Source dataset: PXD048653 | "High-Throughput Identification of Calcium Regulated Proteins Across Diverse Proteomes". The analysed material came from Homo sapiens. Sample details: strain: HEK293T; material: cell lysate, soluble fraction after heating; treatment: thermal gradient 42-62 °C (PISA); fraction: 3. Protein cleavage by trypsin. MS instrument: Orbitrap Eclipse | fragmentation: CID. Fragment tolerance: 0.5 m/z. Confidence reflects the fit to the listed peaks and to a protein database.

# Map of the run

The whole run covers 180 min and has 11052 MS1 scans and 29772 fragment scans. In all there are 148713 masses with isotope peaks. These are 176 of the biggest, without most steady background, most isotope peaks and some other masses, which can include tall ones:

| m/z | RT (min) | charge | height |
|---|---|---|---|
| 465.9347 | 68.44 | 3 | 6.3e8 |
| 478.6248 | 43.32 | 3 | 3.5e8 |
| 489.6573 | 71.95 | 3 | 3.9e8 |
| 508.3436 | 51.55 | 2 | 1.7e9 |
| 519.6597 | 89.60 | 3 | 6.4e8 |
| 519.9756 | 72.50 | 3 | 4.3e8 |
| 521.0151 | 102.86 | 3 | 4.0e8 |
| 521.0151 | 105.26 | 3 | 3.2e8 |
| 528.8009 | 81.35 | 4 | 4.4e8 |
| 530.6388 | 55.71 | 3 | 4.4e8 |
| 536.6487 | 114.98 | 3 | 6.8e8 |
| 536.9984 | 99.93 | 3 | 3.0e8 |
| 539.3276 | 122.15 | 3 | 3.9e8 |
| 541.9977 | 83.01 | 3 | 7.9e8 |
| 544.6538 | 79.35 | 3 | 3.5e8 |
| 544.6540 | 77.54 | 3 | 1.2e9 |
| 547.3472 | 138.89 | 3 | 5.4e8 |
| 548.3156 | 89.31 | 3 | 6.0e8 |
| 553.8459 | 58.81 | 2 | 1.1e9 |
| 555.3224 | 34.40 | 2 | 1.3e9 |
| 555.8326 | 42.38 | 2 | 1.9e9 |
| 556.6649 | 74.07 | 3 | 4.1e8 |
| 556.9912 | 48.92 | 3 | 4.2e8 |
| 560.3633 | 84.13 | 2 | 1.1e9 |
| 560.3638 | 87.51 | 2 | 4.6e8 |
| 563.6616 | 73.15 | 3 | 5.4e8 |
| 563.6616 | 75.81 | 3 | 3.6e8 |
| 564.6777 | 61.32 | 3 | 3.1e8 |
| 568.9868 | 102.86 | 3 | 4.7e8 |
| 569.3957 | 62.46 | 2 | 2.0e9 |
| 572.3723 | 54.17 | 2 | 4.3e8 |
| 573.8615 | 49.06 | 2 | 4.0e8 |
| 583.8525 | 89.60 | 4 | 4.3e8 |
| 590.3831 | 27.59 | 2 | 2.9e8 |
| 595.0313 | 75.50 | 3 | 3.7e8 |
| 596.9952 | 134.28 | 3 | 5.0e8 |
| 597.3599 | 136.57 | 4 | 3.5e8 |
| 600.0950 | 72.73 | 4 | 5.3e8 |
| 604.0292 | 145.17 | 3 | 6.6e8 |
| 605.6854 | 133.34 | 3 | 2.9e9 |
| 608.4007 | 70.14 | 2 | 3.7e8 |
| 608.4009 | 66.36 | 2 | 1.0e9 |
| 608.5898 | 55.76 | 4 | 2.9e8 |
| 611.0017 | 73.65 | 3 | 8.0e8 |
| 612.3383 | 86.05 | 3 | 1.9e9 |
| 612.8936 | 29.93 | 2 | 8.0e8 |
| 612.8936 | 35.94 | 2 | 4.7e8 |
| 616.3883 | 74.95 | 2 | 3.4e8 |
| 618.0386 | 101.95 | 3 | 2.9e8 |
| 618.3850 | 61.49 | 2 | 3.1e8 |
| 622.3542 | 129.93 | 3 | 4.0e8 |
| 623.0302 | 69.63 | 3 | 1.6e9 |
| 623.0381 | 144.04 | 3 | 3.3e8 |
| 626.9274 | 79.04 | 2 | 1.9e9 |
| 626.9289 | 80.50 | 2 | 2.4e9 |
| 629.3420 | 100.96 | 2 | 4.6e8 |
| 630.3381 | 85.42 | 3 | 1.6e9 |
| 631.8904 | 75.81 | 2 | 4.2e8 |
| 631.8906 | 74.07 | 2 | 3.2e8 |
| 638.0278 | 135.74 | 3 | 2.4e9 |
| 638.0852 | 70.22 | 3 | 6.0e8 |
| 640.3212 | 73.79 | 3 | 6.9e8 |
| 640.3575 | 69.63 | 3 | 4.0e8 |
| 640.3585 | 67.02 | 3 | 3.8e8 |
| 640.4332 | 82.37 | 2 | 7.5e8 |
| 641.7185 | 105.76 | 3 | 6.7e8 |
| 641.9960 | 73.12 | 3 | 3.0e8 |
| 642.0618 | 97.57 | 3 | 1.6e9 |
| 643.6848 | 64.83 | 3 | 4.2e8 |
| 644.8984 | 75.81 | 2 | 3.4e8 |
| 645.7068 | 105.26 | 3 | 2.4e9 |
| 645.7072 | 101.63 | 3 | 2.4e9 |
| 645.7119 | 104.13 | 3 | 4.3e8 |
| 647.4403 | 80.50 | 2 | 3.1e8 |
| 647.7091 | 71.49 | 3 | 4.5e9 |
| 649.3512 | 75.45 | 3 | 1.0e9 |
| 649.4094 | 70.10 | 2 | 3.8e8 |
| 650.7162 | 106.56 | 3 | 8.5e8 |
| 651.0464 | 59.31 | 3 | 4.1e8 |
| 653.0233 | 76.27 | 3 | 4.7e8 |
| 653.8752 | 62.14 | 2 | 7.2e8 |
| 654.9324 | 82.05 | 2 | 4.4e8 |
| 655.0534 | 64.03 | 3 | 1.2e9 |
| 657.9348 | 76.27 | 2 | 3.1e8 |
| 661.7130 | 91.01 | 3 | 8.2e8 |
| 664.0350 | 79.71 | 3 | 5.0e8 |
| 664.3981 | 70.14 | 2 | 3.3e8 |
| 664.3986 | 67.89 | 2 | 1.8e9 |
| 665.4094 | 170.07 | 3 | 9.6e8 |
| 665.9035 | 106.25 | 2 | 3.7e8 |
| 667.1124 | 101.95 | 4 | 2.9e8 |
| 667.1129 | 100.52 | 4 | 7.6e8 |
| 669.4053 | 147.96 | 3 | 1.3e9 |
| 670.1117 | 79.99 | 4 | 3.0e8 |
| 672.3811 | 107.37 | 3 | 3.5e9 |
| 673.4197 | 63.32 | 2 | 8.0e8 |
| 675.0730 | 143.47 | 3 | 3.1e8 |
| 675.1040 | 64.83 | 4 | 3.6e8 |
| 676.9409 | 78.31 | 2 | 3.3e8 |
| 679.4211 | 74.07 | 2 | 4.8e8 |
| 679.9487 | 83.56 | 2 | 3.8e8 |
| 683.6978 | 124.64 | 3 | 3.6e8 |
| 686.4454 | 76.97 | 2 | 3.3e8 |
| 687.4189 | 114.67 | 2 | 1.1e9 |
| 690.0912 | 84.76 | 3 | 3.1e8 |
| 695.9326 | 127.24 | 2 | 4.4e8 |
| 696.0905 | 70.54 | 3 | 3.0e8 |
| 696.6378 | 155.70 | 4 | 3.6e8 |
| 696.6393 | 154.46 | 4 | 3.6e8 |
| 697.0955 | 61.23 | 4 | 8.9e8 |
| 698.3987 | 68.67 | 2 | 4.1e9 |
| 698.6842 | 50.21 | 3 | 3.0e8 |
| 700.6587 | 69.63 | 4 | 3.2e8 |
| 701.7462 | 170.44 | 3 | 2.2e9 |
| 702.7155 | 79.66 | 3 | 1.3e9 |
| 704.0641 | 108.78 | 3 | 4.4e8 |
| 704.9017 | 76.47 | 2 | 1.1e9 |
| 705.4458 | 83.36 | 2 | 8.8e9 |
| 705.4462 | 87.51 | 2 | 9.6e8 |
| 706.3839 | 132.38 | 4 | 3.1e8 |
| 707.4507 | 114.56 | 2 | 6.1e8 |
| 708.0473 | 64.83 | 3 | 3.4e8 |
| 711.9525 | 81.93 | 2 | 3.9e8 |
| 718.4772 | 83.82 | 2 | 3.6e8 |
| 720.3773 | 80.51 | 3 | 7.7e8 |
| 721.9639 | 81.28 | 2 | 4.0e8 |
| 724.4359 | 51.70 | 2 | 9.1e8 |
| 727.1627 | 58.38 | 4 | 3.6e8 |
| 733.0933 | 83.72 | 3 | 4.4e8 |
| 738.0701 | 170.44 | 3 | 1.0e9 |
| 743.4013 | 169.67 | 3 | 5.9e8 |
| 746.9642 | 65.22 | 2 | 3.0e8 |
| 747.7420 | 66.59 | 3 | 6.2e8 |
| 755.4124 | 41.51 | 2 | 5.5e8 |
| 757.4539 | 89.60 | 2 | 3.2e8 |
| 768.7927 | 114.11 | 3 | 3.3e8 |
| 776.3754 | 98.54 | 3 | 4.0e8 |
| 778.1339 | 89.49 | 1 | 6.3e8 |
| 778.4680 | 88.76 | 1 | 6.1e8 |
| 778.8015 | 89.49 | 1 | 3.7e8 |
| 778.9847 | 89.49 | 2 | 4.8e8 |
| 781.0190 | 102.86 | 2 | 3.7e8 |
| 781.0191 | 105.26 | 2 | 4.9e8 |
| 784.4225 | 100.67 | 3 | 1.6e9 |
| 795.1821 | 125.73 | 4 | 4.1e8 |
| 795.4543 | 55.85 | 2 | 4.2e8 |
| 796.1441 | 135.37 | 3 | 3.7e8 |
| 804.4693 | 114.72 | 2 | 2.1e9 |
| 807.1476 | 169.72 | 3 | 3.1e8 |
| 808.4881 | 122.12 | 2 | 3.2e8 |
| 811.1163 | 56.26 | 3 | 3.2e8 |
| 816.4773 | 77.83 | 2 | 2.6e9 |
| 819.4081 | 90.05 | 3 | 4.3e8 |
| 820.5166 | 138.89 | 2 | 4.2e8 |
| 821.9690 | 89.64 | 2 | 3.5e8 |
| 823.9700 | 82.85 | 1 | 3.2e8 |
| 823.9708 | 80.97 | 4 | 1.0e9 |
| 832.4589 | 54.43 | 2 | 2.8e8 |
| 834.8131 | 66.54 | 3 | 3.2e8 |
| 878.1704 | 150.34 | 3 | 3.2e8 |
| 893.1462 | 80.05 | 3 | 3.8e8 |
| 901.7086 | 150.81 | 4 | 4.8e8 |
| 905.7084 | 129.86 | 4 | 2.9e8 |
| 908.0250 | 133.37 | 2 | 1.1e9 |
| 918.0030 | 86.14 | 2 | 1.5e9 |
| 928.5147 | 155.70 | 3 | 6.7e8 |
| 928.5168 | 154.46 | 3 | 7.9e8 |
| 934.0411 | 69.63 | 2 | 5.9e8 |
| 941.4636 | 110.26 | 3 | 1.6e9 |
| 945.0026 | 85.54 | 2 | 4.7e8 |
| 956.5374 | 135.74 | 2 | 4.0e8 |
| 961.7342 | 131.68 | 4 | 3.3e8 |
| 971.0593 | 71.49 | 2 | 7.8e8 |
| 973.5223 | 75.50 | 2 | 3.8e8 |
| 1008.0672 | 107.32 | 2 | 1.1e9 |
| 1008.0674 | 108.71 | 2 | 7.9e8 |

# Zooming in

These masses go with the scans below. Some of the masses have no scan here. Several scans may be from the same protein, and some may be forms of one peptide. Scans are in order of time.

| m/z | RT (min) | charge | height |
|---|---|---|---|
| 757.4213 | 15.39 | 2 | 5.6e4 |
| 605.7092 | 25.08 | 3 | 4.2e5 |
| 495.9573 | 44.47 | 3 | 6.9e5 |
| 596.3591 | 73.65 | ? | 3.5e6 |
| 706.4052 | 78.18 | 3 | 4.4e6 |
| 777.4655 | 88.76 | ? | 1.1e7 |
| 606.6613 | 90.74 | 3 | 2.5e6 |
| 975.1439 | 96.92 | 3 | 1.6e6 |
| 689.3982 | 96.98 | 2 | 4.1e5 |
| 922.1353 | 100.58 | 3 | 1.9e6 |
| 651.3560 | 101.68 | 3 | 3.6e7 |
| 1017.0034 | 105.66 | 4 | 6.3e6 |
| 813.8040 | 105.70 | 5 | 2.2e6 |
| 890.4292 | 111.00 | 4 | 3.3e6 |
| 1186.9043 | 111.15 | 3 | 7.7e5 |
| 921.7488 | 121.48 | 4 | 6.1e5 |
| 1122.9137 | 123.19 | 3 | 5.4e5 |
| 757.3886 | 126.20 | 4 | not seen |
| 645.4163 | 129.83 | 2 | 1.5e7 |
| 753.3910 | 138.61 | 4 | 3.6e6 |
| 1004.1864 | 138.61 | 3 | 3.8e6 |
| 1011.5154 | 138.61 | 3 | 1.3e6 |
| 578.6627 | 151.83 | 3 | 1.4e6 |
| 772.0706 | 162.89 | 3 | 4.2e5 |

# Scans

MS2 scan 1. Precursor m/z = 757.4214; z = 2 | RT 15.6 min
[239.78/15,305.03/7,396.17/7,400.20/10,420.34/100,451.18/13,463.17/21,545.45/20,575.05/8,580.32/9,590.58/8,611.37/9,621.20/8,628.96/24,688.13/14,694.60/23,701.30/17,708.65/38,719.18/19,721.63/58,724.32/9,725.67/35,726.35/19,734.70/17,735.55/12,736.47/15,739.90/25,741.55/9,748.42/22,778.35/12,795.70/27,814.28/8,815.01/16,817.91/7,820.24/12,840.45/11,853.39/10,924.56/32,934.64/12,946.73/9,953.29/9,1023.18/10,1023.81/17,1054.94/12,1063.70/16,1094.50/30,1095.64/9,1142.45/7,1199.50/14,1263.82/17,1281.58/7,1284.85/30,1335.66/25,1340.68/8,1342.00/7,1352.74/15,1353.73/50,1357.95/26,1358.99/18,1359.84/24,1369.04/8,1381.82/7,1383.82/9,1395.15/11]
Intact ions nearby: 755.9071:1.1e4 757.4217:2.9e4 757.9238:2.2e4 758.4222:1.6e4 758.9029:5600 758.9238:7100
Plausible peptides:
* [+304.2071]-DAVETNEK[+304.2071] | 99%
Protein: TATA-binding protein-associated factor 172 (BTAF1, O14981)
Peak identities: b(1) 420.34, y(5) 924.56, y(7) 1094.50, y(4) 795.70, y(3) 694.60, precursor-H2O²⁺ 748.42, y(5)²⁺ or a(2) 463.17, y(6) 1023.81, b(7) 1063.70, y(1) 451.18, b(6) 934.64, y(2) 580.32, y(7) iso1 1095.64, b(3) 590.58

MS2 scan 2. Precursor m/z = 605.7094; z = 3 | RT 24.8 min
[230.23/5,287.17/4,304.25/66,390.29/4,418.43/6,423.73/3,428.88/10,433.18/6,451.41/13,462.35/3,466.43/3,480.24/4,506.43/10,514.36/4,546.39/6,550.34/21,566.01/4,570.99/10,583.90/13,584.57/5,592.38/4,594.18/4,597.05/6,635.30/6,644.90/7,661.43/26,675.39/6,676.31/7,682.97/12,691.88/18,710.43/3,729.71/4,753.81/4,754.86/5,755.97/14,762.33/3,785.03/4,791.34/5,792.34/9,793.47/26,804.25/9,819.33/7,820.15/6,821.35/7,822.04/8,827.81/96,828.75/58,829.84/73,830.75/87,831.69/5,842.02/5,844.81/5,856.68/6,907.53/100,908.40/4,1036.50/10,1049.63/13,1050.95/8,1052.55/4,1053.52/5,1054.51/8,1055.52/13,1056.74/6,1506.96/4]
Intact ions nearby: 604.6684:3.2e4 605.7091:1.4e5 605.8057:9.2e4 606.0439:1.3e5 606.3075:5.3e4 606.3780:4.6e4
Plausible peptides:
* [+304.2071]-QLEEQK[+304.2071]K[+304.2071] | 90%
Protein: Lymphoid-specific helicase (HELLS, Q9NRZ9) (or a close relative)
Peak identities: y(6)²⁺ 691.88, y(1) 451.41, b(6)²⁺ or y(6)-H2O²⁺ 682.97, y(3)²⁺ 506.43, y(4)²⁺ 570.99, b(4) 804.25, b(3) 675.39, b(1) 433.18, b(2) 546.39, y(5)²⁺ 635.30

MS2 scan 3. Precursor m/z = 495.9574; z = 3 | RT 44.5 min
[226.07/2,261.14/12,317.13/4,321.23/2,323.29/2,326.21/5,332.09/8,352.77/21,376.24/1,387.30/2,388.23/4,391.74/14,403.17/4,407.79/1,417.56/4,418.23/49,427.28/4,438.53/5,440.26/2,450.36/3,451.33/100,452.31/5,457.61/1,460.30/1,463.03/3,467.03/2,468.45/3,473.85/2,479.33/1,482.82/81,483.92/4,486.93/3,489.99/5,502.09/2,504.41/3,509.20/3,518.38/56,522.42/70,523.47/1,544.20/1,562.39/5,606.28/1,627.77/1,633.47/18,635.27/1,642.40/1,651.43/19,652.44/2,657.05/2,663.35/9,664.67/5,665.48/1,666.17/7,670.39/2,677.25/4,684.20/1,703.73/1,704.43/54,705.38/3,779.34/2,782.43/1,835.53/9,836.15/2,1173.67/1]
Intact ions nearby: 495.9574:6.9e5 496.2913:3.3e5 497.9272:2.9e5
Plausible peptides:
* [+304.2071]-ASVAAMEAK[+304.2071] | 99%
Protein: TP53-binding protein 1 (TP53BP1, Q12888)
Peak identities: y(1) 451.33, b(7)²⁺ 482.82, y(2) 522.42, b(8)²⁺ 518.38, b(5) 704.43, b(6)²⁺ 418.23, b(5)²⁺ 352.77, y(3) 651.43, b(4) 633.47, y(4)²⁺ 391.74, b(6) 835.53, precursor-H2O³⁺ 489.99, y(3)²⁺ 326.21, b(3) 562.39, y(1) iso1 452.31, y(5)²⁺ 427.28, y(6)²⁺ 463.03, y(2)-H2O 504.41, b(5) iso1 705.38, y(3) iso1 652.44, y(4) 782.43, y(2) iso1 523.47

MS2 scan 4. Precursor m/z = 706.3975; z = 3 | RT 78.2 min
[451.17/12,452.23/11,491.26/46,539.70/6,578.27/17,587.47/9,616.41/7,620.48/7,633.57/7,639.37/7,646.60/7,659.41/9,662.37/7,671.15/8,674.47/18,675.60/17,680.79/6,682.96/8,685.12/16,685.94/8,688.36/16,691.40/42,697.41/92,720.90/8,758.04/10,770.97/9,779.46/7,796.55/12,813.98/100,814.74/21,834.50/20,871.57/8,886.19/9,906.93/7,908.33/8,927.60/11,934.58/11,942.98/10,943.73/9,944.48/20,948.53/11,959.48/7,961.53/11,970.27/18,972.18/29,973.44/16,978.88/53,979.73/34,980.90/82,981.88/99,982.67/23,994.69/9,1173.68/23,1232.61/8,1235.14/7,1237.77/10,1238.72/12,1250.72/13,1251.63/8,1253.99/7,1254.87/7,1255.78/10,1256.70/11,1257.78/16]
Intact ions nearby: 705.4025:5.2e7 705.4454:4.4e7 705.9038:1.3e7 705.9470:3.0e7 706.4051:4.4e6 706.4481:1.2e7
Plausible peptides:
* [+304.2071]-ADSLPRPQGITVQFAGR | 99%
Protein: Proline and serine-rich protein 2 (PROSER2, Q86WR7)
Peak identities: y(15)²⁺ 813.98, b(2) 491.26, b(4) 691.40, b(16)²⁺ 972.18, y(11) 1173.68, b(6) 944.48, b(13)²⁺ 834.50, y(5) or b(3) 578.27, y(9) 948.53, b(15)-H2O²⁺ 934.58, y(11)²⁺ 587.47, b(14)²⁺ 908.33, y(16)²⁺ 871.57, b(11)²⁺ 720.90

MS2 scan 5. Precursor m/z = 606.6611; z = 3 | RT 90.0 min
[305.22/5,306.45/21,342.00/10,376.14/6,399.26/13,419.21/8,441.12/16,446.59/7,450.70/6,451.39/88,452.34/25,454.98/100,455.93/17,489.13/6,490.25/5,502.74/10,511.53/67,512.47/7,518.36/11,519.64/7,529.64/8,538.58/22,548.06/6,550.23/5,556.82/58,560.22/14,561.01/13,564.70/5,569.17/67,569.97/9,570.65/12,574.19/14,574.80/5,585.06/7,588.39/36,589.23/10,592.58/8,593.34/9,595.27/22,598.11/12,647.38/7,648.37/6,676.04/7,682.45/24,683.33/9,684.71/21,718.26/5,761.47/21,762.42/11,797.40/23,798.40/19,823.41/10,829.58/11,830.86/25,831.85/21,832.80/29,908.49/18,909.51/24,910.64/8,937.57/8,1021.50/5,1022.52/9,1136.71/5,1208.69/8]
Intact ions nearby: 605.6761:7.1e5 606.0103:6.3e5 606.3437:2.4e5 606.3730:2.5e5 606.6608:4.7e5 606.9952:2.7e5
Plausible peptides:
* [+304.2071]-NVENFLDAC[+57.0215]K[+304.2071] | 99%
Protein: Leucine-rich repeat and calponin homology domain-containing protein 2 (LRCH2, Q5VUJ6)
Peak identities: b(5)²⁺ 454.98, y(1) 451.39, b(7)²⁺ 569.17, b(6)²⁺ 511.53, y(1) iso1 452.34, y(3) 682.45, y(4) 797.40, b(4) 761.47, y(2)²⁺ 306.45, b(9)²⁺ 684.71, b(5) 908.49, y(4)²⁺ 399.26, b(4) iso1 762.42, b(2) 518.36, y(3)²⁺ 342.00, y(3) iso1 683.33, y(2)-H2O 593.34, b(1) 419.21, b(3) 647.38, b(7) 1136.71, b(6) 1021.50

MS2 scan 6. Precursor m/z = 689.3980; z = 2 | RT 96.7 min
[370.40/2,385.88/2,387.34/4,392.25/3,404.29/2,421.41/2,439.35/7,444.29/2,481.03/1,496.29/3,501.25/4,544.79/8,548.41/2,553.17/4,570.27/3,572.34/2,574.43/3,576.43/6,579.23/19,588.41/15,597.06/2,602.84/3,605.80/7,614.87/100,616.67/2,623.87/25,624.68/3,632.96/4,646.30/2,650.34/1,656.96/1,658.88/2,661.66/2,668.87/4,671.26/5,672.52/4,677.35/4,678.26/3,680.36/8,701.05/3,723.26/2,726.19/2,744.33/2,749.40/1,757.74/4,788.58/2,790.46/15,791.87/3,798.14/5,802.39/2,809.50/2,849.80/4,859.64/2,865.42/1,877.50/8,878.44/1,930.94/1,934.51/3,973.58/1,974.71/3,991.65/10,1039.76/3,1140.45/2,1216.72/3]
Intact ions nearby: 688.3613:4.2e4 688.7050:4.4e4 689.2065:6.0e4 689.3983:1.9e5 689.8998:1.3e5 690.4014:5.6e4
Plausible peptides:
* [+304.2071]-ASLTLSGGPSAL | 99%
Protein: Protein PAXX (PAXX, Q9BUH6)
Peak identities: b(5) 790.46, y(7) 588.41, b(8) 991.65, b(6) 877.50, b(3) 576.43, y(6) 501.25, y(4) 387.34, b(4) 677.35, b(7) 934.51, y(7)-H2O 570.27, y(9) 802.39, b(6)-H2O 859.64, a(3) 548.41, y(5) 444.29, b(6) iso1 878.44

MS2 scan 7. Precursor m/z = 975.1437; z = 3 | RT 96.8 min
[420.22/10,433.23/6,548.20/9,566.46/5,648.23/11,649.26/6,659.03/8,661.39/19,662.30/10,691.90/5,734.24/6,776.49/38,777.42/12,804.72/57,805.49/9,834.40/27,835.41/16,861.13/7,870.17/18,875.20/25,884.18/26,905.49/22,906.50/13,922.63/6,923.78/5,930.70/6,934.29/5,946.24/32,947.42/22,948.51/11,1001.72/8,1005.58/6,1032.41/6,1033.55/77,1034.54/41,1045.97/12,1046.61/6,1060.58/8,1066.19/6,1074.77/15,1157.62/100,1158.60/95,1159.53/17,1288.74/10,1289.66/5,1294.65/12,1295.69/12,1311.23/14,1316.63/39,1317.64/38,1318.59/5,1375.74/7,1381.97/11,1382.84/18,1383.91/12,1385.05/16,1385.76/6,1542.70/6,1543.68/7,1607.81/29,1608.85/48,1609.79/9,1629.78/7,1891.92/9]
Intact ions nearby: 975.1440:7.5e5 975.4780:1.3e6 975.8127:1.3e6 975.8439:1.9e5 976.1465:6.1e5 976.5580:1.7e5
Plausible peptides:
* [+304.2071]-DQIDEQPWPESHPIIWQSEER | 99%
Protein: Leucine-rich repeat and calponin homology domain-containing protein 2 (LRCH2, Q5VUJ6)
Peak identities: y(9) 1157.62, b(6) 1033.55, y(13)²⁺ 804.72, b(6) iso1 1034.54, b(8) 1316.63, b(8) iso1 1317.64, b(4) 776.49, y(15)²⁺ 946.24, y(13) 1607.81, y(6) 834.40, b(12)²⁺ 884.18, b(12)-H2O²⁺ 875.20, b(5) 905.49, b(3) 661.39, y(6) iso1 835.41, y(17)²⁺ 1074.77, b(5) iso1 906.50, b(4) iso1 777.42, y(10) 1294.65, b(15)²⁺ 1045.97, y(10) iso1 1295.69, y(5) 648.23, a(8) 1288.74, b(3) iso1 662.30, b(1) 420.22, b(2) 548.20, y(8) 1060.58, b(8)²⁺ 659.03, b(10) iso1 1543.68, b(11) 1629.78, b(10) 1542.70, y(3) 433.23, a(9) 1385.76, y(5) iso1 649.26, a(6) 1005.58

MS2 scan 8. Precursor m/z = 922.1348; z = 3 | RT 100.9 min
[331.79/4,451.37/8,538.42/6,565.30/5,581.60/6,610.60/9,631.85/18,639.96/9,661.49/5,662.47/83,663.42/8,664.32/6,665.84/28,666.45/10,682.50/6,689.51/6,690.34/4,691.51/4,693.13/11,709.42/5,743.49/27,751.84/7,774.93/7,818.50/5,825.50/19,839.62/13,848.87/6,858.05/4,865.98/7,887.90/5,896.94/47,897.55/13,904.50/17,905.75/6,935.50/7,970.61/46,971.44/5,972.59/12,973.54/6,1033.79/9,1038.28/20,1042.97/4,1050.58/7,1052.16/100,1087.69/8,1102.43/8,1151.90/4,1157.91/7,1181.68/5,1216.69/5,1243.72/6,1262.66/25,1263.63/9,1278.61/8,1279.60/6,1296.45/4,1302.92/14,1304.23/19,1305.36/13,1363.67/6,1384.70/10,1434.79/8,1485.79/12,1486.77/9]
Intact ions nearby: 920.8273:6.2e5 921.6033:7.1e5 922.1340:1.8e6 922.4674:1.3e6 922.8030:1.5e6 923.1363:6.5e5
Plausible peptides:
* [+304.2071]-RMPSQPLTDSMEDFYPNK[+304.2071] | 99%
Protein: Leucine-rich repeat and calponin homology domain-containing protein 2 (LRCH2, Q5VUJ6)
Peak identities: b(15)²⁺ 1052.16, y(3) 662.47, b(13)²⁺ 896.94, b(14)²⁺ 970.61, b(9)²⁺ 665.84, y(15)²⁺ 1038.28, y(4) 825.50, b(5) 904.50, b(12)²⁺ 839.62, y(5) 972.59, y(3) iso1 663.42, y(1) 451.37, y(6) 1087.69, y(9) 1434.79, b(11)²⁺ 774.93, b(17)²⁺ 1157.91, b(3) 689.51, y(5) iso1 973.54, y(2) 565.30, y(7) 1216.69, a(3) 661.49, b(13)-H2O²⁺ 887.90, b(15)-H2O²⁺ 1042.97, y(3)²⁺ 331.79

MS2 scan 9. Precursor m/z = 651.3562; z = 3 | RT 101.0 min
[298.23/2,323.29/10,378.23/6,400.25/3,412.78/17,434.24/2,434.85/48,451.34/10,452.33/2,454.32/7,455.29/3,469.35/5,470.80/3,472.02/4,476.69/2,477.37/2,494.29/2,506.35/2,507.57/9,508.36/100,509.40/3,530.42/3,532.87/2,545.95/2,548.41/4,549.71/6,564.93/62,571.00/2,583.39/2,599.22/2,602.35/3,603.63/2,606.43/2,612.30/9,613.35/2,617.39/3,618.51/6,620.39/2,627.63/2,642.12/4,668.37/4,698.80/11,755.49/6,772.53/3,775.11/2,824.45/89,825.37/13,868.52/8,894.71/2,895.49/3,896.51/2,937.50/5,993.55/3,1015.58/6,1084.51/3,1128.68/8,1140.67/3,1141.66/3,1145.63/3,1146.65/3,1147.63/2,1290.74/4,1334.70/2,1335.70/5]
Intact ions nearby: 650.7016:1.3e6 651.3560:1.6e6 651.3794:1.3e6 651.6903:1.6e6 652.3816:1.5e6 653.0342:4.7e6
Plausible peptides:
* [+304.2071]-PAGPQLFLPDPDPQR | 99%
Protein: Protein PAXX (PAXX, Q9BUH6)
Peak identities: b(7)²⁺ 508.36, y(7) 824.45, b(8)²⁺ 564.93, b(6)²⁺ 434.85, y(7)²⁺ 412.78, y(7) iso1 825.37, y(5) 612.30, b(8) 1128.68, b(6) 868.52, b(5) 755.49, b(7) 1015.58, y(8) 937.50, y(8)²⁺ 469.35, b(3) 530.42, y(3) 400.25, y(9) 1084.51, y(5) iso1 613.35

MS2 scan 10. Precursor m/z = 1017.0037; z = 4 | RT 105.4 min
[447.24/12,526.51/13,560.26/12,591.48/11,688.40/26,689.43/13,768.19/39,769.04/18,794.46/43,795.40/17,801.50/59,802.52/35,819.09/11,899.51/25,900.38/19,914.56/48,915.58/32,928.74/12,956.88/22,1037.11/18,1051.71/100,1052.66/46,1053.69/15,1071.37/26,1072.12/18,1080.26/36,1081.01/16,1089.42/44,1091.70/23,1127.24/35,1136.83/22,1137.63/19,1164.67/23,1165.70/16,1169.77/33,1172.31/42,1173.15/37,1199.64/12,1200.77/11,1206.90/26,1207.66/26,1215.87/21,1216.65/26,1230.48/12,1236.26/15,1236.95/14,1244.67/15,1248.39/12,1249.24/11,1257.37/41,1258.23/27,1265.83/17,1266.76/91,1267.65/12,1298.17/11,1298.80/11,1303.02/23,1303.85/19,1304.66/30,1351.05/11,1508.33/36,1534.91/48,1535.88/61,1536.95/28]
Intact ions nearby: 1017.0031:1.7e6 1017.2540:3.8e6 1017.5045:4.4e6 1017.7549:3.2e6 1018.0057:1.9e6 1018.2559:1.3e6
Plausible peptides:
* [+304.2071]-TVSSDGC[+57.0215]STPSREEGGC[+57.0215]SLASTPATTLHLLQLSGQR | 99%
Protein: TP53-binding protein 1 (TP53BP1, Q12888)
Peak identities: y(9) 1051.71, y(7) 801.50, y(8) 914.56, y(14) 1534.91, y(9) iso1 1052.66, b(5) 794.46, b(20)²⁺ 1172.31, y(14)²⁺ 768.19, b(18)²⁺ 1080.26, y(7) iso1 802.52, y(8) iso1 915.58, y(6) 688.40, b(14)²⁺ 899.51, y(10) 1164.67, b(19)²⁺ 1136.83, b(21)²⁺ 1215.87, y(11) 1265.83, b(5) iso1 795.40, y(10) iso1 1165.70, b(33)³⁺ 1236.26, y(6) iso1 689.43, y(9)²⁺ 526.51, y(4) 447.24, y(5) 560.26

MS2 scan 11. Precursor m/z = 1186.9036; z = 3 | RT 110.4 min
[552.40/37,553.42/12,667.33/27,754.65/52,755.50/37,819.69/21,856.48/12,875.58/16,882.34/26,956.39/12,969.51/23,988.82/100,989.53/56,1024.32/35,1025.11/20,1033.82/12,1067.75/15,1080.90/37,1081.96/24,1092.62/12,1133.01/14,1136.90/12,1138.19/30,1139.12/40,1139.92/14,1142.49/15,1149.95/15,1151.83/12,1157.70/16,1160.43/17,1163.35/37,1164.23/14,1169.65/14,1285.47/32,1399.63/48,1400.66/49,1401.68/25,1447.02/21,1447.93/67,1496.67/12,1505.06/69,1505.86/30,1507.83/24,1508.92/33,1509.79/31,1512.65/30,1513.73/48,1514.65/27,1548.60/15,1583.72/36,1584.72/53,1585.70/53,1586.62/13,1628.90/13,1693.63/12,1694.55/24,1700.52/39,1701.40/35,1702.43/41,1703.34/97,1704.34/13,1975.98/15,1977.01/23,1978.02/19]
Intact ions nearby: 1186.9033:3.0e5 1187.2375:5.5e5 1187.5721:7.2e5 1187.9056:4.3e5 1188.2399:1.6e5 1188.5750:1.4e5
Plausible peptides:
* [+304.2071]-C[+57.0215]SDSQSWEDIAPEIEPC[+57.0215]AENRLDTK[+304.2071] | 99%
Protein: TP53-binding protein 1 (TP53BP1, Q12888)
Peak identities: y(14)²⁺ 988.82, y(10)²⁺ 754.65, b(9) iso1 1400.66, b(9) 1399.63, y(2) 552.40, y(16)²⁺ 1080.90, b(11) 1583.72, y(15)²⁺ 1024.32, b(10) 1512.65, y(17)²⁺ 1138.19, b(3) 667.33, b(5) 882.34, y(10) 1507.83, b(6) 969.51, y(14) iso1 1977.01, y(22)²⁺ or b(22)²⁺ 1447.02, y(12)²⁺ 875.58, y(14) 1975.98, y(2) iso1 553.42

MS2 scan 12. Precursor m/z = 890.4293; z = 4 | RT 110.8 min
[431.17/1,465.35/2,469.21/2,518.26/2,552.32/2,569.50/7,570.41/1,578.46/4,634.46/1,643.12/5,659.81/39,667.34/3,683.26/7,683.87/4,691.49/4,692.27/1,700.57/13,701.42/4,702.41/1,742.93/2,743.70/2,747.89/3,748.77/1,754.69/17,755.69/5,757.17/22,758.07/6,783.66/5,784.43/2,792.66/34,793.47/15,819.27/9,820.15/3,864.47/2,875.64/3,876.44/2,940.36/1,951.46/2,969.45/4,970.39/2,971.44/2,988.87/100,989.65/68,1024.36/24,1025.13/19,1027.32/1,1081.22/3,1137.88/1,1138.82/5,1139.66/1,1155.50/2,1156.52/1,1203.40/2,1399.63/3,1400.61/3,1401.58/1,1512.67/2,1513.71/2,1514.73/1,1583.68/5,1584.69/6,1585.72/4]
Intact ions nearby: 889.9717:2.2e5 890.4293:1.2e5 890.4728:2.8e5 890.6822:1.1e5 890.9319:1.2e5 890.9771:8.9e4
The same neutral mass as scan 11, at another charge and at about the same time. The peaks in common include scan 11's b(6), b(9), b(10), b(11), y(10)²⁺, y(12)²⁺, y(14)²⁺ and y(15)²⁺.
Plausible peptides:
* [+304.2071]-C[+57.0215]SDSQSWEDIAPEIEPC[+57.0215]AENRLDTK[+304.2071] | 99%
Protein: TP53-binding protein 1 (TP53BP1, Q12888)
Peak identities: y(14)²⁺ 988.87, y(14)³⁺ 659.81, b(11)²⁺ 792.66, y(15)²⁺ 1024.36, b(10)²⁺ 757.17, y(10)²⁺ 754.69, b(9)²⁺ 700.57, y(11)²⁺ 819.27, y(15)³⁺ 683.26, b(11) iso1 1584.69, b(11) 1583.68, b(6) 969.45, b(9) 1399.63, y(12)²⁺ 875.64, b(10) iso1 1513.71, b(7) 1155.50, b(10) 1512.67, b(6) iso1 970.39, b(7) iso1 1156.52

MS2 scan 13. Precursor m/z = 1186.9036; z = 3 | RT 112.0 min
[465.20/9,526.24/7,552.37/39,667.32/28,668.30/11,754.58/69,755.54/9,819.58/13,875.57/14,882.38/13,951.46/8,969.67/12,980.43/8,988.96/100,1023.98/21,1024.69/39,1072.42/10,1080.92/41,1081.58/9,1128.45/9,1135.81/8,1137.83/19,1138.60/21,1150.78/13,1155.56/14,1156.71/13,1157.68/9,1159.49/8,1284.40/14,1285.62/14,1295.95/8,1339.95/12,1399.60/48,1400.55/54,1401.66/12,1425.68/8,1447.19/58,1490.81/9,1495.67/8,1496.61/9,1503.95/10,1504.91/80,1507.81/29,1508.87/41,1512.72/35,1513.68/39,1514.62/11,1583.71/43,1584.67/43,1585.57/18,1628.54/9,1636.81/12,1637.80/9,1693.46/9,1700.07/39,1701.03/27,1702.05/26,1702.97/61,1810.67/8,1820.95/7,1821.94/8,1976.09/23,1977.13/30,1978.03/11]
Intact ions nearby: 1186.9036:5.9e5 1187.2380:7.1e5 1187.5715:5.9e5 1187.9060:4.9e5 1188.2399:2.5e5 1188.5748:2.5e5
The same precursor as scan 11, but 2 min later. Recurring here: that scan's y(2), y(10), y(10)²⁺, y(12)²⁺, y(14), y(14)²⁺, y(15)²⁺ and y(16)²⁺.
Plausible peptides:
* [+304.2071]-C[+57.0215]SDSQSWEDIAPEIEPC[+57.0215]AENRLDTK[+304.2071] | 99%
Protein: TP53-binding protein 1 (TP53BP1, Q12888)
Peak identities: y(14)²⁺ 988.96, y(10)²⁺ 754.58, b(9) 1399.60, b(11) iso1 1584.67, b(11) 1583.71, y(16)²⁺ 1080.92, b(10) iso1 1513.68, y(2) 552.37, b(10) 1512.72, y(14) iso1 1977.13, y(10) 1507.81, b(3) 667.32, y(14) 1976.09, y(15)²⁺ 1023.98, y(12)²⁺ 875.57, b(7) 1155.56, b(5) 882.38, y(11) 1636.81, b(3) iso1 668.30, b(1) 465.20, y(10)-NH3 1490.81, y(11) iso1 1637.80, b(6)-H2O 951.46, y(14)-NH3²⁺ 980.43, y(19)²⁺ 1295.95, y(6)²⁺ 526.24

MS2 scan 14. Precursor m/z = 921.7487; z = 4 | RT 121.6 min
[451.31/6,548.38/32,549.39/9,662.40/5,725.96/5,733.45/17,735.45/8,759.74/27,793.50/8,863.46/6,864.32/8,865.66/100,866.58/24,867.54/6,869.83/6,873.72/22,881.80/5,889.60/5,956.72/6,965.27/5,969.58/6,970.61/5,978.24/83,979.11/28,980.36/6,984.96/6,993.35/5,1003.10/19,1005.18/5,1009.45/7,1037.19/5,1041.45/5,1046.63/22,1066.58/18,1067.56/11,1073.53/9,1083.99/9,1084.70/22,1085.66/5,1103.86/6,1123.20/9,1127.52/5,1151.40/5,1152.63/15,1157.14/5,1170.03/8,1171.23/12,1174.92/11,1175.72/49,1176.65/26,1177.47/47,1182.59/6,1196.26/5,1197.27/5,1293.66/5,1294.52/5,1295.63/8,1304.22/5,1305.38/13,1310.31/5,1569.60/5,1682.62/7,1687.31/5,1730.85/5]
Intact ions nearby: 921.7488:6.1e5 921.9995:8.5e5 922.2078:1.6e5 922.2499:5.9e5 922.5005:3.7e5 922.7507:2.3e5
Plausible peptides:
* [+304.2071]-ALEDFADNIK[+304.2071]NDPDK[+304.2071]EYNMPK[+304.2071] | 99%
Protein: Exocyst complex component 7 (EXOC7, Q9UPT5)
Peak identities: y(9)²⁺ 865.66, b(12)²⁺ 978.24, y(2) 548.38, y(7)²⁺ 759.74, b(19)³⁺ 1046.63, y(14)³⁺ 873.72, b(7) 1066.58, b(4) 733.45, a(8) 1152.63, b(7) iso1 1067.56, b(14)²⁺ 1083.99, y(2) iso1 549.39, y(4) 793.50, y(1) 451.31, y(5) 956.72, y(20)³⁺ 1103.86, y(12)²⁺ 1196.26, b(9) 1293.66, b(9) iso1 1294.52, y(3)-NH3 662.40

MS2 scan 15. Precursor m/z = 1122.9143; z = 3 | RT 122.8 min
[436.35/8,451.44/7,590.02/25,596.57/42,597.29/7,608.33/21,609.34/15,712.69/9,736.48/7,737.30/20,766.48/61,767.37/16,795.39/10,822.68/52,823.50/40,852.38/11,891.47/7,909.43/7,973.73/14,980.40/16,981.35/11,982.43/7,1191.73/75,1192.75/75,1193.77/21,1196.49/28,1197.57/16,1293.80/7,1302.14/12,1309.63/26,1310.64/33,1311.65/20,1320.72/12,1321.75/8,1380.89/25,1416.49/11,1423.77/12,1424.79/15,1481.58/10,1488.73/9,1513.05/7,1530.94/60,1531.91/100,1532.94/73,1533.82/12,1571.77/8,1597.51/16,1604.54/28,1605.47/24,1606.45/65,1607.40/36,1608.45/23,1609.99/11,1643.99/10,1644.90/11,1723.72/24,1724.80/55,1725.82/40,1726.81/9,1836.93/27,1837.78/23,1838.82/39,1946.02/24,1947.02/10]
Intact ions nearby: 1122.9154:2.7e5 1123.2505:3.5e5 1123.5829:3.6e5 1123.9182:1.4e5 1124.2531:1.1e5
Plausible peptides:
* [+304.2071]-MGDEGGESELLGEDLPLEPSVTK[+304.2071]AER | 90%
Protein: C-Jun-amino-terminal kinase-interacting protein 4 (SPAG9, O60271)
Peak identities: y(8) 1191.73, y(11) 1530.94, y(12)²⁺ 822.68, y(8)²⁺ 596.57, b(9) 1196.49, b(15) 1836.93, b(10) 1309.63, b(14) 1723.72, b(15) iso1 1837.78, b(3) 608.33, b(4) 737.30, b(9) iso1 1197.57, b(7) 980.40, y(9) 1320.72, y(12) iso1 1644.90, b(7) iso1 981.35, y(12) 1643.99, y(9) iso1 1321.75, b(1) 436.35, y(11)-H2O 1513.05, y(5)-NH3 891.47

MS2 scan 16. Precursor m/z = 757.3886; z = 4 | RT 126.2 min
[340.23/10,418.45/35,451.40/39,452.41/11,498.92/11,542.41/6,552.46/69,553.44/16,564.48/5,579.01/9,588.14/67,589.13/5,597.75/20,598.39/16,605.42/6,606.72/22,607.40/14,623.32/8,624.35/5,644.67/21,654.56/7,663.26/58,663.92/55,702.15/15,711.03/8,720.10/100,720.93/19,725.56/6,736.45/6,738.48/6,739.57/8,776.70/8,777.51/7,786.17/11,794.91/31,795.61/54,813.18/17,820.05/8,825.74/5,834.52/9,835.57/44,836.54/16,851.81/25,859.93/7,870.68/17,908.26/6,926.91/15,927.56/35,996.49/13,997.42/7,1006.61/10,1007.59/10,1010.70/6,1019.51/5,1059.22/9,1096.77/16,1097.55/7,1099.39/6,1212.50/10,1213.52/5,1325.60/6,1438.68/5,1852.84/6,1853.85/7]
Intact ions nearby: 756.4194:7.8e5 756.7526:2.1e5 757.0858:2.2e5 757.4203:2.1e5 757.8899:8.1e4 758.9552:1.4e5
Plausible peptides:
* [+304.2071]-M[+15.9949]GDEGGESELLGEDLPLEPSVTK[+304.2071] | 99%
Protein: C-Jun-amino-terminal kinase-interacting protein 4 (SPAG9, O60271)
Peak identities: b(11)²⁺ 720.10, y(2) 552.46, y(8)²⁺ 588.14, b(10)²⁺ 663.26, y(5) 835.57, y(1) 451.40, y(5)²⁺ 418.45, y(12)²⁺ 794.91, y(13)²⁺ 851.81, y(9)²⁺ 644.67, b(14)²⁺ 870.68, b(13)²⁺ 813.18, b(18)²⁺ 1096.77, y(5) iso1 836.54, y(2) iso1 553.44, b(15)²⁺ 926.91, y(10)²⁺ 702.15, b(7) 996.49, y(12)-H2O²⁺ 786.17, b(7)²⁺ 498.92, b(9) 1212.50, b(12)-H2O²⁺ 739.57, b(11)-H2O²⁺ 711.03, b(15) iso1 1853.85, b(7) iso1 997.42, b(15) 1852.84, y(14)²⁺ 908.26, y(4) 738.48, b(10) 1325.60, b(11) 1438.68, b(9) iso1 1213.52

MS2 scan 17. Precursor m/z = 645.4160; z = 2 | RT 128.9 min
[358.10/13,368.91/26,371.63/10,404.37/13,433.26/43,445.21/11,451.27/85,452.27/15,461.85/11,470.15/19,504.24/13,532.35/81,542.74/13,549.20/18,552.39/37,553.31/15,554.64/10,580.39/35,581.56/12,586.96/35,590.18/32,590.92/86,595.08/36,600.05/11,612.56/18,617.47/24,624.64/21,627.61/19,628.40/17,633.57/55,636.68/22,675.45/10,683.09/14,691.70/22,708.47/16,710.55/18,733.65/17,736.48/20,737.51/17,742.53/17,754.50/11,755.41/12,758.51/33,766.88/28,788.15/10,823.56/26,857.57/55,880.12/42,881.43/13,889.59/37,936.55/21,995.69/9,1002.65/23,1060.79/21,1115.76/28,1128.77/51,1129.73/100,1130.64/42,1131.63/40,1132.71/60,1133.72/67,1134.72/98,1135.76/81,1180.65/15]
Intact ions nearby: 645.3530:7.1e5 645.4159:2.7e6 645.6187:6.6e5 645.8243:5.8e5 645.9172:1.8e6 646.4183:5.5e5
Plausible peptides:
* [+304.2071]-QVLPFLLR | 99%
Protein: TATA-binding protein-associated factor 172 (BTAF1, O14981)
Peak identities: b(2) 532.35, y(7) 857.57, b(1) 433.26, b(5) 889.59, y(6) 758.51, b(7) 1115.76, a(3) 617.47, b(6) 1002.65, precursor-H2O²⁺ 636.68, b(4) 742.53

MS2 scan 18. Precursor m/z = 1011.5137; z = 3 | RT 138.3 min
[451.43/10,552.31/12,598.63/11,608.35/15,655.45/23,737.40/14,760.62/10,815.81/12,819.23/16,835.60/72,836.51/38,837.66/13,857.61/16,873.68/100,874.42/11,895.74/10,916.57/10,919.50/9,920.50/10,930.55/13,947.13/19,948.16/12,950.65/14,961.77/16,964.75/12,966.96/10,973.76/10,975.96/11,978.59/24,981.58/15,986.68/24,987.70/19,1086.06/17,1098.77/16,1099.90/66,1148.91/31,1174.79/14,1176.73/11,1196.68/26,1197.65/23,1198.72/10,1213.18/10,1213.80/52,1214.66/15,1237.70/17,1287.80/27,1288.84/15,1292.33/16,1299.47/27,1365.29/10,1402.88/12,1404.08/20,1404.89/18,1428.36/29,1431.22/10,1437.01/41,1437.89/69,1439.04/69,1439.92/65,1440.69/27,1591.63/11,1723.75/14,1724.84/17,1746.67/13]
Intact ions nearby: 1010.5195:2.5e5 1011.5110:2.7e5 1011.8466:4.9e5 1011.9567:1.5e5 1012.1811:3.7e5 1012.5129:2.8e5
Compared with scan 16, this peptide measures about 5.99 Da heavier. Recurring here: that scan's y(1), y(2) and y(5).
Plausible peptides:
* [+304.2071]-MGDEGGESELLGEDLPLEPSVTK[+304.2071] with a sodium ion in place of a proton (+21.982 Da); the site is not settled | 90%
Protein: C-Jun-amino-terminal kinase-interacting protein 4 (SPAG9, O60271)
Peak identities: y(5) 835.60, b(18)²⁺ or y(7) 1099.90, y(5) iso1 836.51, y(19)²⁺ 1148.91, y(22)²⁺ 1299.47, b(9) or y(8) 1196.68, y(6) 986.68, y(9)²⁺ or b(10)²⁺ 655.45, y(6) iso1 987.70, b(14) iso1 1724.84, b(3) 608.35, b(14) 1723.75, b(4) 737.40, y(2) 552.31, y(1) 451.43, y(20)²⁺ 1213.18

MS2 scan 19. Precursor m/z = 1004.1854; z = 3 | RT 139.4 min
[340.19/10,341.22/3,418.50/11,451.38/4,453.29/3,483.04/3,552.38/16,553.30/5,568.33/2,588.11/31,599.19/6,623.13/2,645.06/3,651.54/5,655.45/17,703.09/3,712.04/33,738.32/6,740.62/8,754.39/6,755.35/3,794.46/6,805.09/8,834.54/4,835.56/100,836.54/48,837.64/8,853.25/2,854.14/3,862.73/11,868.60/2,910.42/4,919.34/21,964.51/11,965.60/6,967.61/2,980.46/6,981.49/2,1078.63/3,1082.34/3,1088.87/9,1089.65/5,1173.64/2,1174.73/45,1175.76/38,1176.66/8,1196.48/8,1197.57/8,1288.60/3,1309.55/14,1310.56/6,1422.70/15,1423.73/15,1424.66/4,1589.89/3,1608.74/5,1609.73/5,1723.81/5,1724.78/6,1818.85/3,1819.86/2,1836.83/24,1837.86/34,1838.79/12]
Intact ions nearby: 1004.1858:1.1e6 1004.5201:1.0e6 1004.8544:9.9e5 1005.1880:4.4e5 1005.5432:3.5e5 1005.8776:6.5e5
Compared with scan 16, the neutral mass is about 15.99 Da lighter. The peaks in common include that scan's y(1), y(2), y(4), y(5), y(5)²⁺ and y(8)²⁺. Shifted by that mass, divided by the ion's charge: that scan's b(7) to 980.46, b(9) to 1196.48, b(10) to 1309.55, b(10)²⁺ to 655.45, b(11) to 1422.70.
Plausible peptides:
* [+304.2071]-MGDEGGESELLGEDLPLEPSVTK[+304.2071] | 99%
Protein: C-Jun-amino-terminal kinase-interacting protein 4 (SPAG9, O60271)
Peak identities: y(5) 835.56, y(5) iso1 836.54, y(8) 1174.73, y(8) iso1 1175.76, b(15) iso1 1837.86, b(11)²⁺ 712.04, y(8)²⁺ 588.11, b(15) 1836.83, b(15)²⁺ 919.34, b(10)²⁺ 655.45, y(2) 552.38, b(11) iso1 1423.73, b(11) 1422.70, b(10) 1309.55, b(14)²⁺ 862.73, y(5)²⁺ 418.50, y(6) 964.51, b(18)²⁺ 1088.87, b(13)²⁺ 805.09, b(9) 1196.48, b(10) iso1 1310.56, y(6) iso1 965.60, y(4) 738.32, b(7) 980.46, b(5) 794.46, b(13) 1608.74, y(2) iso1 553.30, y(3) 651.54, b(13) iso1 1609.73, b(14) 1723.81, y(1) 451.38, y(22)²⁺ 1288.60, b(15)-H2O 1818.85, b(15)-H2O iso1 1819.86, b(7) iso1 981.49, b(16)²⁺ 967.61

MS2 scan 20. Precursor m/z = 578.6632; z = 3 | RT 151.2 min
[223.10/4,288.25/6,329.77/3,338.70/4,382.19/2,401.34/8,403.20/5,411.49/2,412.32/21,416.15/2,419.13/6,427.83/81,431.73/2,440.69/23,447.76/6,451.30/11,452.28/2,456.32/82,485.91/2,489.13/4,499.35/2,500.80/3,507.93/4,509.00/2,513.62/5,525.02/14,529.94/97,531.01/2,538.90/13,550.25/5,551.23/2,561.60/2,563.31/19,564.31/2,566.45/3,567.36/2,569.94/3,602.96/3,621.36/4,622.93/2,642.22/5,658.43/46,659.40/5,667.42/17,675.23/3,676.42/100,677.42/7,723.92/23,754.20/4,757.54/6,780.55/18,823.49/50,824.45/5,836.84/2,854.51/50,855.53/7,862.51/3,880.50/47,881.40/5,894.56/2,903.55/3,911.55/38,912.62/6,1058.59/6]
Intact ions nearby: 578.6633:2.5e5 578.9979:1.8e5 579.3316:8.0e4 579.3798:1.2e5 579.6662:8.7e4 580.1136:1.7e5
Plausible peptides:
* [+304.2071]-EEIFGPVQEILR | 99%
Protein: Retinal dehydrogenase 2 (ALDH1A2, O94788)
Peak identities: b(3) 676.42, y(9)²⁺ 529.94, y(8)²⁺ 456.32, y(7)²⁺ 427.83, y(7) 854.51, b(4) 823.49, b(5) 880.50, y(5) 658.43, y(8) 911.55, b(10)²⁺ 723.92, b(5)²⁺ 440.69, b(4)²⁺ 412.32, b(2) 563.31, b(11)²⁺ 780.55, b(9)²⁺ 667.42, b(7)²⁺ 538.90, y(3) 401.34, y(7) iso1 855.53, b(3) iso1 677.42, y(2) 288.25, y(8) iso1 912.62, y(6) 757.54, y(5) iso1 659.40, b(4) iso1 824.45, b(5) iso1 881.40, b(8)²⁺ 602.96, b(5)-H2O 862.51, b(2) iso1 564.31, y(8)-NH3 894.56

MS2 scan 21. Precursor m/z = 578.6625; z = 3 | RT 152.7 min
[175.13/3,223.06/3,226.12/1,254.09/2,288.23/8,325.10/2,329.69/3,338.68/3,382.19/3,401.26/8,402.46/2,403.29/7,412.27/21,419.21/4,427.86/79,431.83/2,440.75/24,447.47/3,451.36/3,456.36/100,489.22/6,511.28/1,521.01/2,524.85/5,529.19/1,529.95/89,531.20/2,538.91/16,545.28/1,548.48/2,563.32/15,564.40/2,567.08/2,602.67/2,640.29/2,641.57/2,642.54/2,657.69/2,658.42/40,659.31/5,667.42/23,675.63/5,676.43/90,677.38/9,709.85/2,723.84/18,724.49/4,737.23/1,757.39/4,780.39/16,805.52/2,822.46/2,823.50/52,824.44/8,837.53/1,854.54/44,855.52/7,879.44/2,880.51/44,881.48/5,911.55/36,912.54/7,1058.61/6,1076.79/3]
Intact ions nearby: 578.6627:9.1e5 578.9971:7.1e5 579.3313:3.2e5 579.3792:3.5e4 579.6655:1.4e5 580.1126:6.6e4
Same precursor as scan 20, but 2 min later. Shared peaks include that scan's y(3), y(5), y(6), y(7), y(7)²⁺, y(8), y(8)²⁺ and y(9)²⁺.
Plausible peptides:
* [+304.2071]-EEIFGPVQEILR | 99%
Protein: Retinal dehydrogenase 2 (ALDH1A2, O94788)
Peak identities: y(8)²⁺ 456.36, b(3) 676.43, y(9)²⁺ 529.95, y(7)²⁺ 427.86, b(4) 823.50, y(7) 854.54, b(5) 880.51, y(5) 658.42, y(8) 911.55, b(5)²⁺ 440.75, b(9)²⁺ 667.42, b(4)²⁺ 412.27, b(10)²⁺ 723.84, b(11)²⁺ 780.39, b(7)²⁺ 538.91, b(2) 563.32, b(3) iso1 677.38, b(4) iso1 824.44, y(3) 401.26, y(2) 288.23, y(7) iso1 855.52, y(8) iso1 912.54, b(6)²⁺ 489.22, y(5) iso1 659.31, b(5) iso1 881.48, y(6) 757.39, y(8)-H2O²⁺ 447.47, y(1) 175.13, y(5)²⁺ 329.69, b(2) iso1 564.40

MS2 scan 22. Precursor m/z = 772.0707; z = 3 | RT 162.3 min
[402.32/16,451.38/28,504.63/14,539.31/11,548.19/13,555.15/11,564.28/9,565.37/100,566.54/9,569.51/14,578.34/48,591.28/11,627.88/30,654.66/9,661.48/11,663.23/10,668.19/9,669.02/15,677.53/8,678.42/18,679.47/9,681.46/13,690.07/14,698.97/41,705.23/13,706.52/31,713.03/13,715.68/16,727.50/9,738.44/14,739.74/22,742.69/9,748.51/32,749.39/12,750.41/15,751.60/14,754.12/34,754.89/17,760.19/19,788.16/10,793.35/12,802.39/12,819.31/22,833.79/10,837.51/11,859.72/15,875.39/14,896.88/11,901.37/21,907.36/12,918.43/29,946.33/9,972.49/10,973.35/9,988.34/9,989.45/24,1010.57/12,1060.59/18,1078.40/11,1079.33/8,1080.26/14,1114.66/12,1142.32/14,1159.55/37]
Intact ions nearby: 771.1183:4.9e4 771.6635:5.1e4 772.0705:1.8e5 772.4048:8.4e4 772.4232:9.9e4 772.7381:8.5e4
Plausible peptides:
* ANNSDFGLVAAVFTNDINK[+304.2071] | 99%
Protein: Retinal dehydrogenase 2 (ALDH1A2, O94788)
Peak identities: y(2) 565.37, y(7)²⁺ 578.34, y(10)²⁺ 698.97, b(12) 1159.55, y(11)²⁺ 748.51, y(8)²⁺ 627.88, b(9) 918.43, y(1) 451.38, b(10) 989.45, b(11) 1060.59, y(3) 678.42, b(17)²⁺ 875.39, y(4) 793.35, y(2) iso1 566.54, y(3) iso1 679.47

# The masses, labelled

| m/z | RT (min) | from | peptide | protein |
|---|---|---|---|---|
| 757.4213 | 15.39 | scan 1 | [+304.2071]-DAVETNEK[+304.2071] | BTAF1 |
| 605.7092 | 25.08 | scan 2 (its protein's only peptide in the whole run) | [+304.2071]-QLEEQK[+304.2071]K[+304.2071] | HELLS (or a close relative) (rests on one peptide) |
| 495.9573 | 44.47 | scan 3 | [+304.2071]-ASVAAMEAK[+304.2071] | TP53BP1 |
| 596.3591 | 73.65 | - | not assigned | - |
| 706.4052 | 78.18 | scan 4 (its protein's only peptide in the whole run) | [+304.2071]-ADSLPRPQGITVQFAGR | PROSER2 (rests on one peptide) |
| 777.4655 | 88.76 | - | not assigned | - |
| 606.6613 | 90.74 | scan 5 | [+304.2071]-NVENFLDAC[+57.0215]K[+304.2071] | LRCH2 |
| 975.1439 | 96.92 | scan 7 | [+304.2071]-DQIDEQPWPESHPIIWQSEER | LRCH2 |
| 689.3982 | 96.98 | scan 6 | [+304.2071]-ASLTLSGGPSAL | PAXX |
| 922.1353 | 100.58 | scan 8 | [+304.2071]-RMPSQPLTDSMEDFYPNK[+304.2071] | LRCH2 |
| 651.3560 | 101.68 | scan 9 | [+304.2071]-PAGPQLFLPDPDPQR | PAXX |
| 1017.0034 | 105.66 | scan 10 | [+304.2071]-TVSSDGC[+57.0215]STPSREEGGC[+57.0215]SLASTPATTLHLLQLSGQR | TP53BP1 |
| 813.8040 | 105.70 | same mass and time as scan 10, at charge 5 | [+304.2071]-TVSSDGC[+57.0215]STPSREEGGC[+57.0215]SLASTPATTLHLLQLSGQR | TP53BP1 |
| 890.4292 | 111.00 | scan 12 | [+304.2071]-C[+57.0215]SDSQSWEDIAPEIEPC[+57.0215]AENRLDTK[+304.2071] | TP53BP1 |
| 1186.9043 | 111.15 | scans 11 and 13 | [+304.2071]-C[+57.0215]SDSQSWEDIAPEIEPC[+57.0215]AENRLDTK[+304.2071] | TP53BP1 |
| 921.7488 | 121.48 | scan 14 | [+304.2071]-ALEDFADNIK[+304.2071]NDPDK[+304.2071]EYNMPK[+304.2071] | EXOC7 |
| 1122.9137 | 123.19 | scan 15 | [+304.2071]-MGDEGGESELLGEDLPLEPSVTK[+304.2071]AER | SPAG9 |
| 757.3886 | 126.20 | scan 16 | [+304.2071]-M[+15.9949]GDEGGESELLGEDLPLEPSVTK[+304.2071] | SPAG9 |
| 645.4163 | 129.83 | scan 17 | [+304.2071]-QVLPFLLR | BTAF1 |
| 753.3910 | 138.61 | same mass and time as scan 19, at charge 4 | [+304.2071]-MGDEGGESELLGEDLPLEPSVTK[+304.2071] | SPAG9 |
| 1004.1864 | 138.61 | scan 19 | [+304.2071]-MGDEGGESELLGEDLPLEPSVTK[+304.2071] | SPAG9 |
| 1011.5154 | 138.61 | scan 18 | [+304.2071]-MGDEGGESELLGEDLPLEPSVTK[+304.2071] and a sodium ion in place of a proton (+21.982 Da), position not fixed by the fragments | SPAG9 |
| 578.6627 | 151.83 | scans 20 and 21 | [+304.2071]-EEIFGPVQEILR | ALDH1A2 |
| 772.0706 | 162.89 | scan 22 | ANNSDFGLVAAVFTNDINK[+304.2071] | ALDH1A2 |

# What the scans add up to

- Scans 1 and 17: 2 peptides of TATA-binding protein-associated factor 172 (BTAF1, O14981). These scans cover residues 226-233 and 1495-1502 of its 1849 residues.
- Scans 3, 10, 11, 12 and 13: 3 peptides of TP53-binding protein 1 (TP53BP1, Q12888). These scans cover residues 268-276, 313-348 and 781-805 of its 1972 residues.
- Scans 5, 7 and 8: 3 peptides of Leucine-rich repeat and calponin homology domain-containing protein 2 (LRCH2, Q5VUJ6). These scans cover residues 324-341, 533-553 and 711-720 of its 765 residues.
- Scans 6 and 9: 2 peptides of Protein PAXX (PAXX, Q9BUH6). These scans cover residues 94-105 and 155-169 of its 204 residues.
- Scans 15, 16, 18 and 19: 2 peptides of C-Jun-amino-terminal kinase-interacting protein 4 (SPAG9, O60271). These scans cover residues 1283-1308 of its 1321 residues.
- Scans 20, 21 and 22: 2 peptides of Retinal dehydrogenase 2 (ALDH1A2, O94788). These scans cover residues 416-427 and 438-456 of its 518 residues.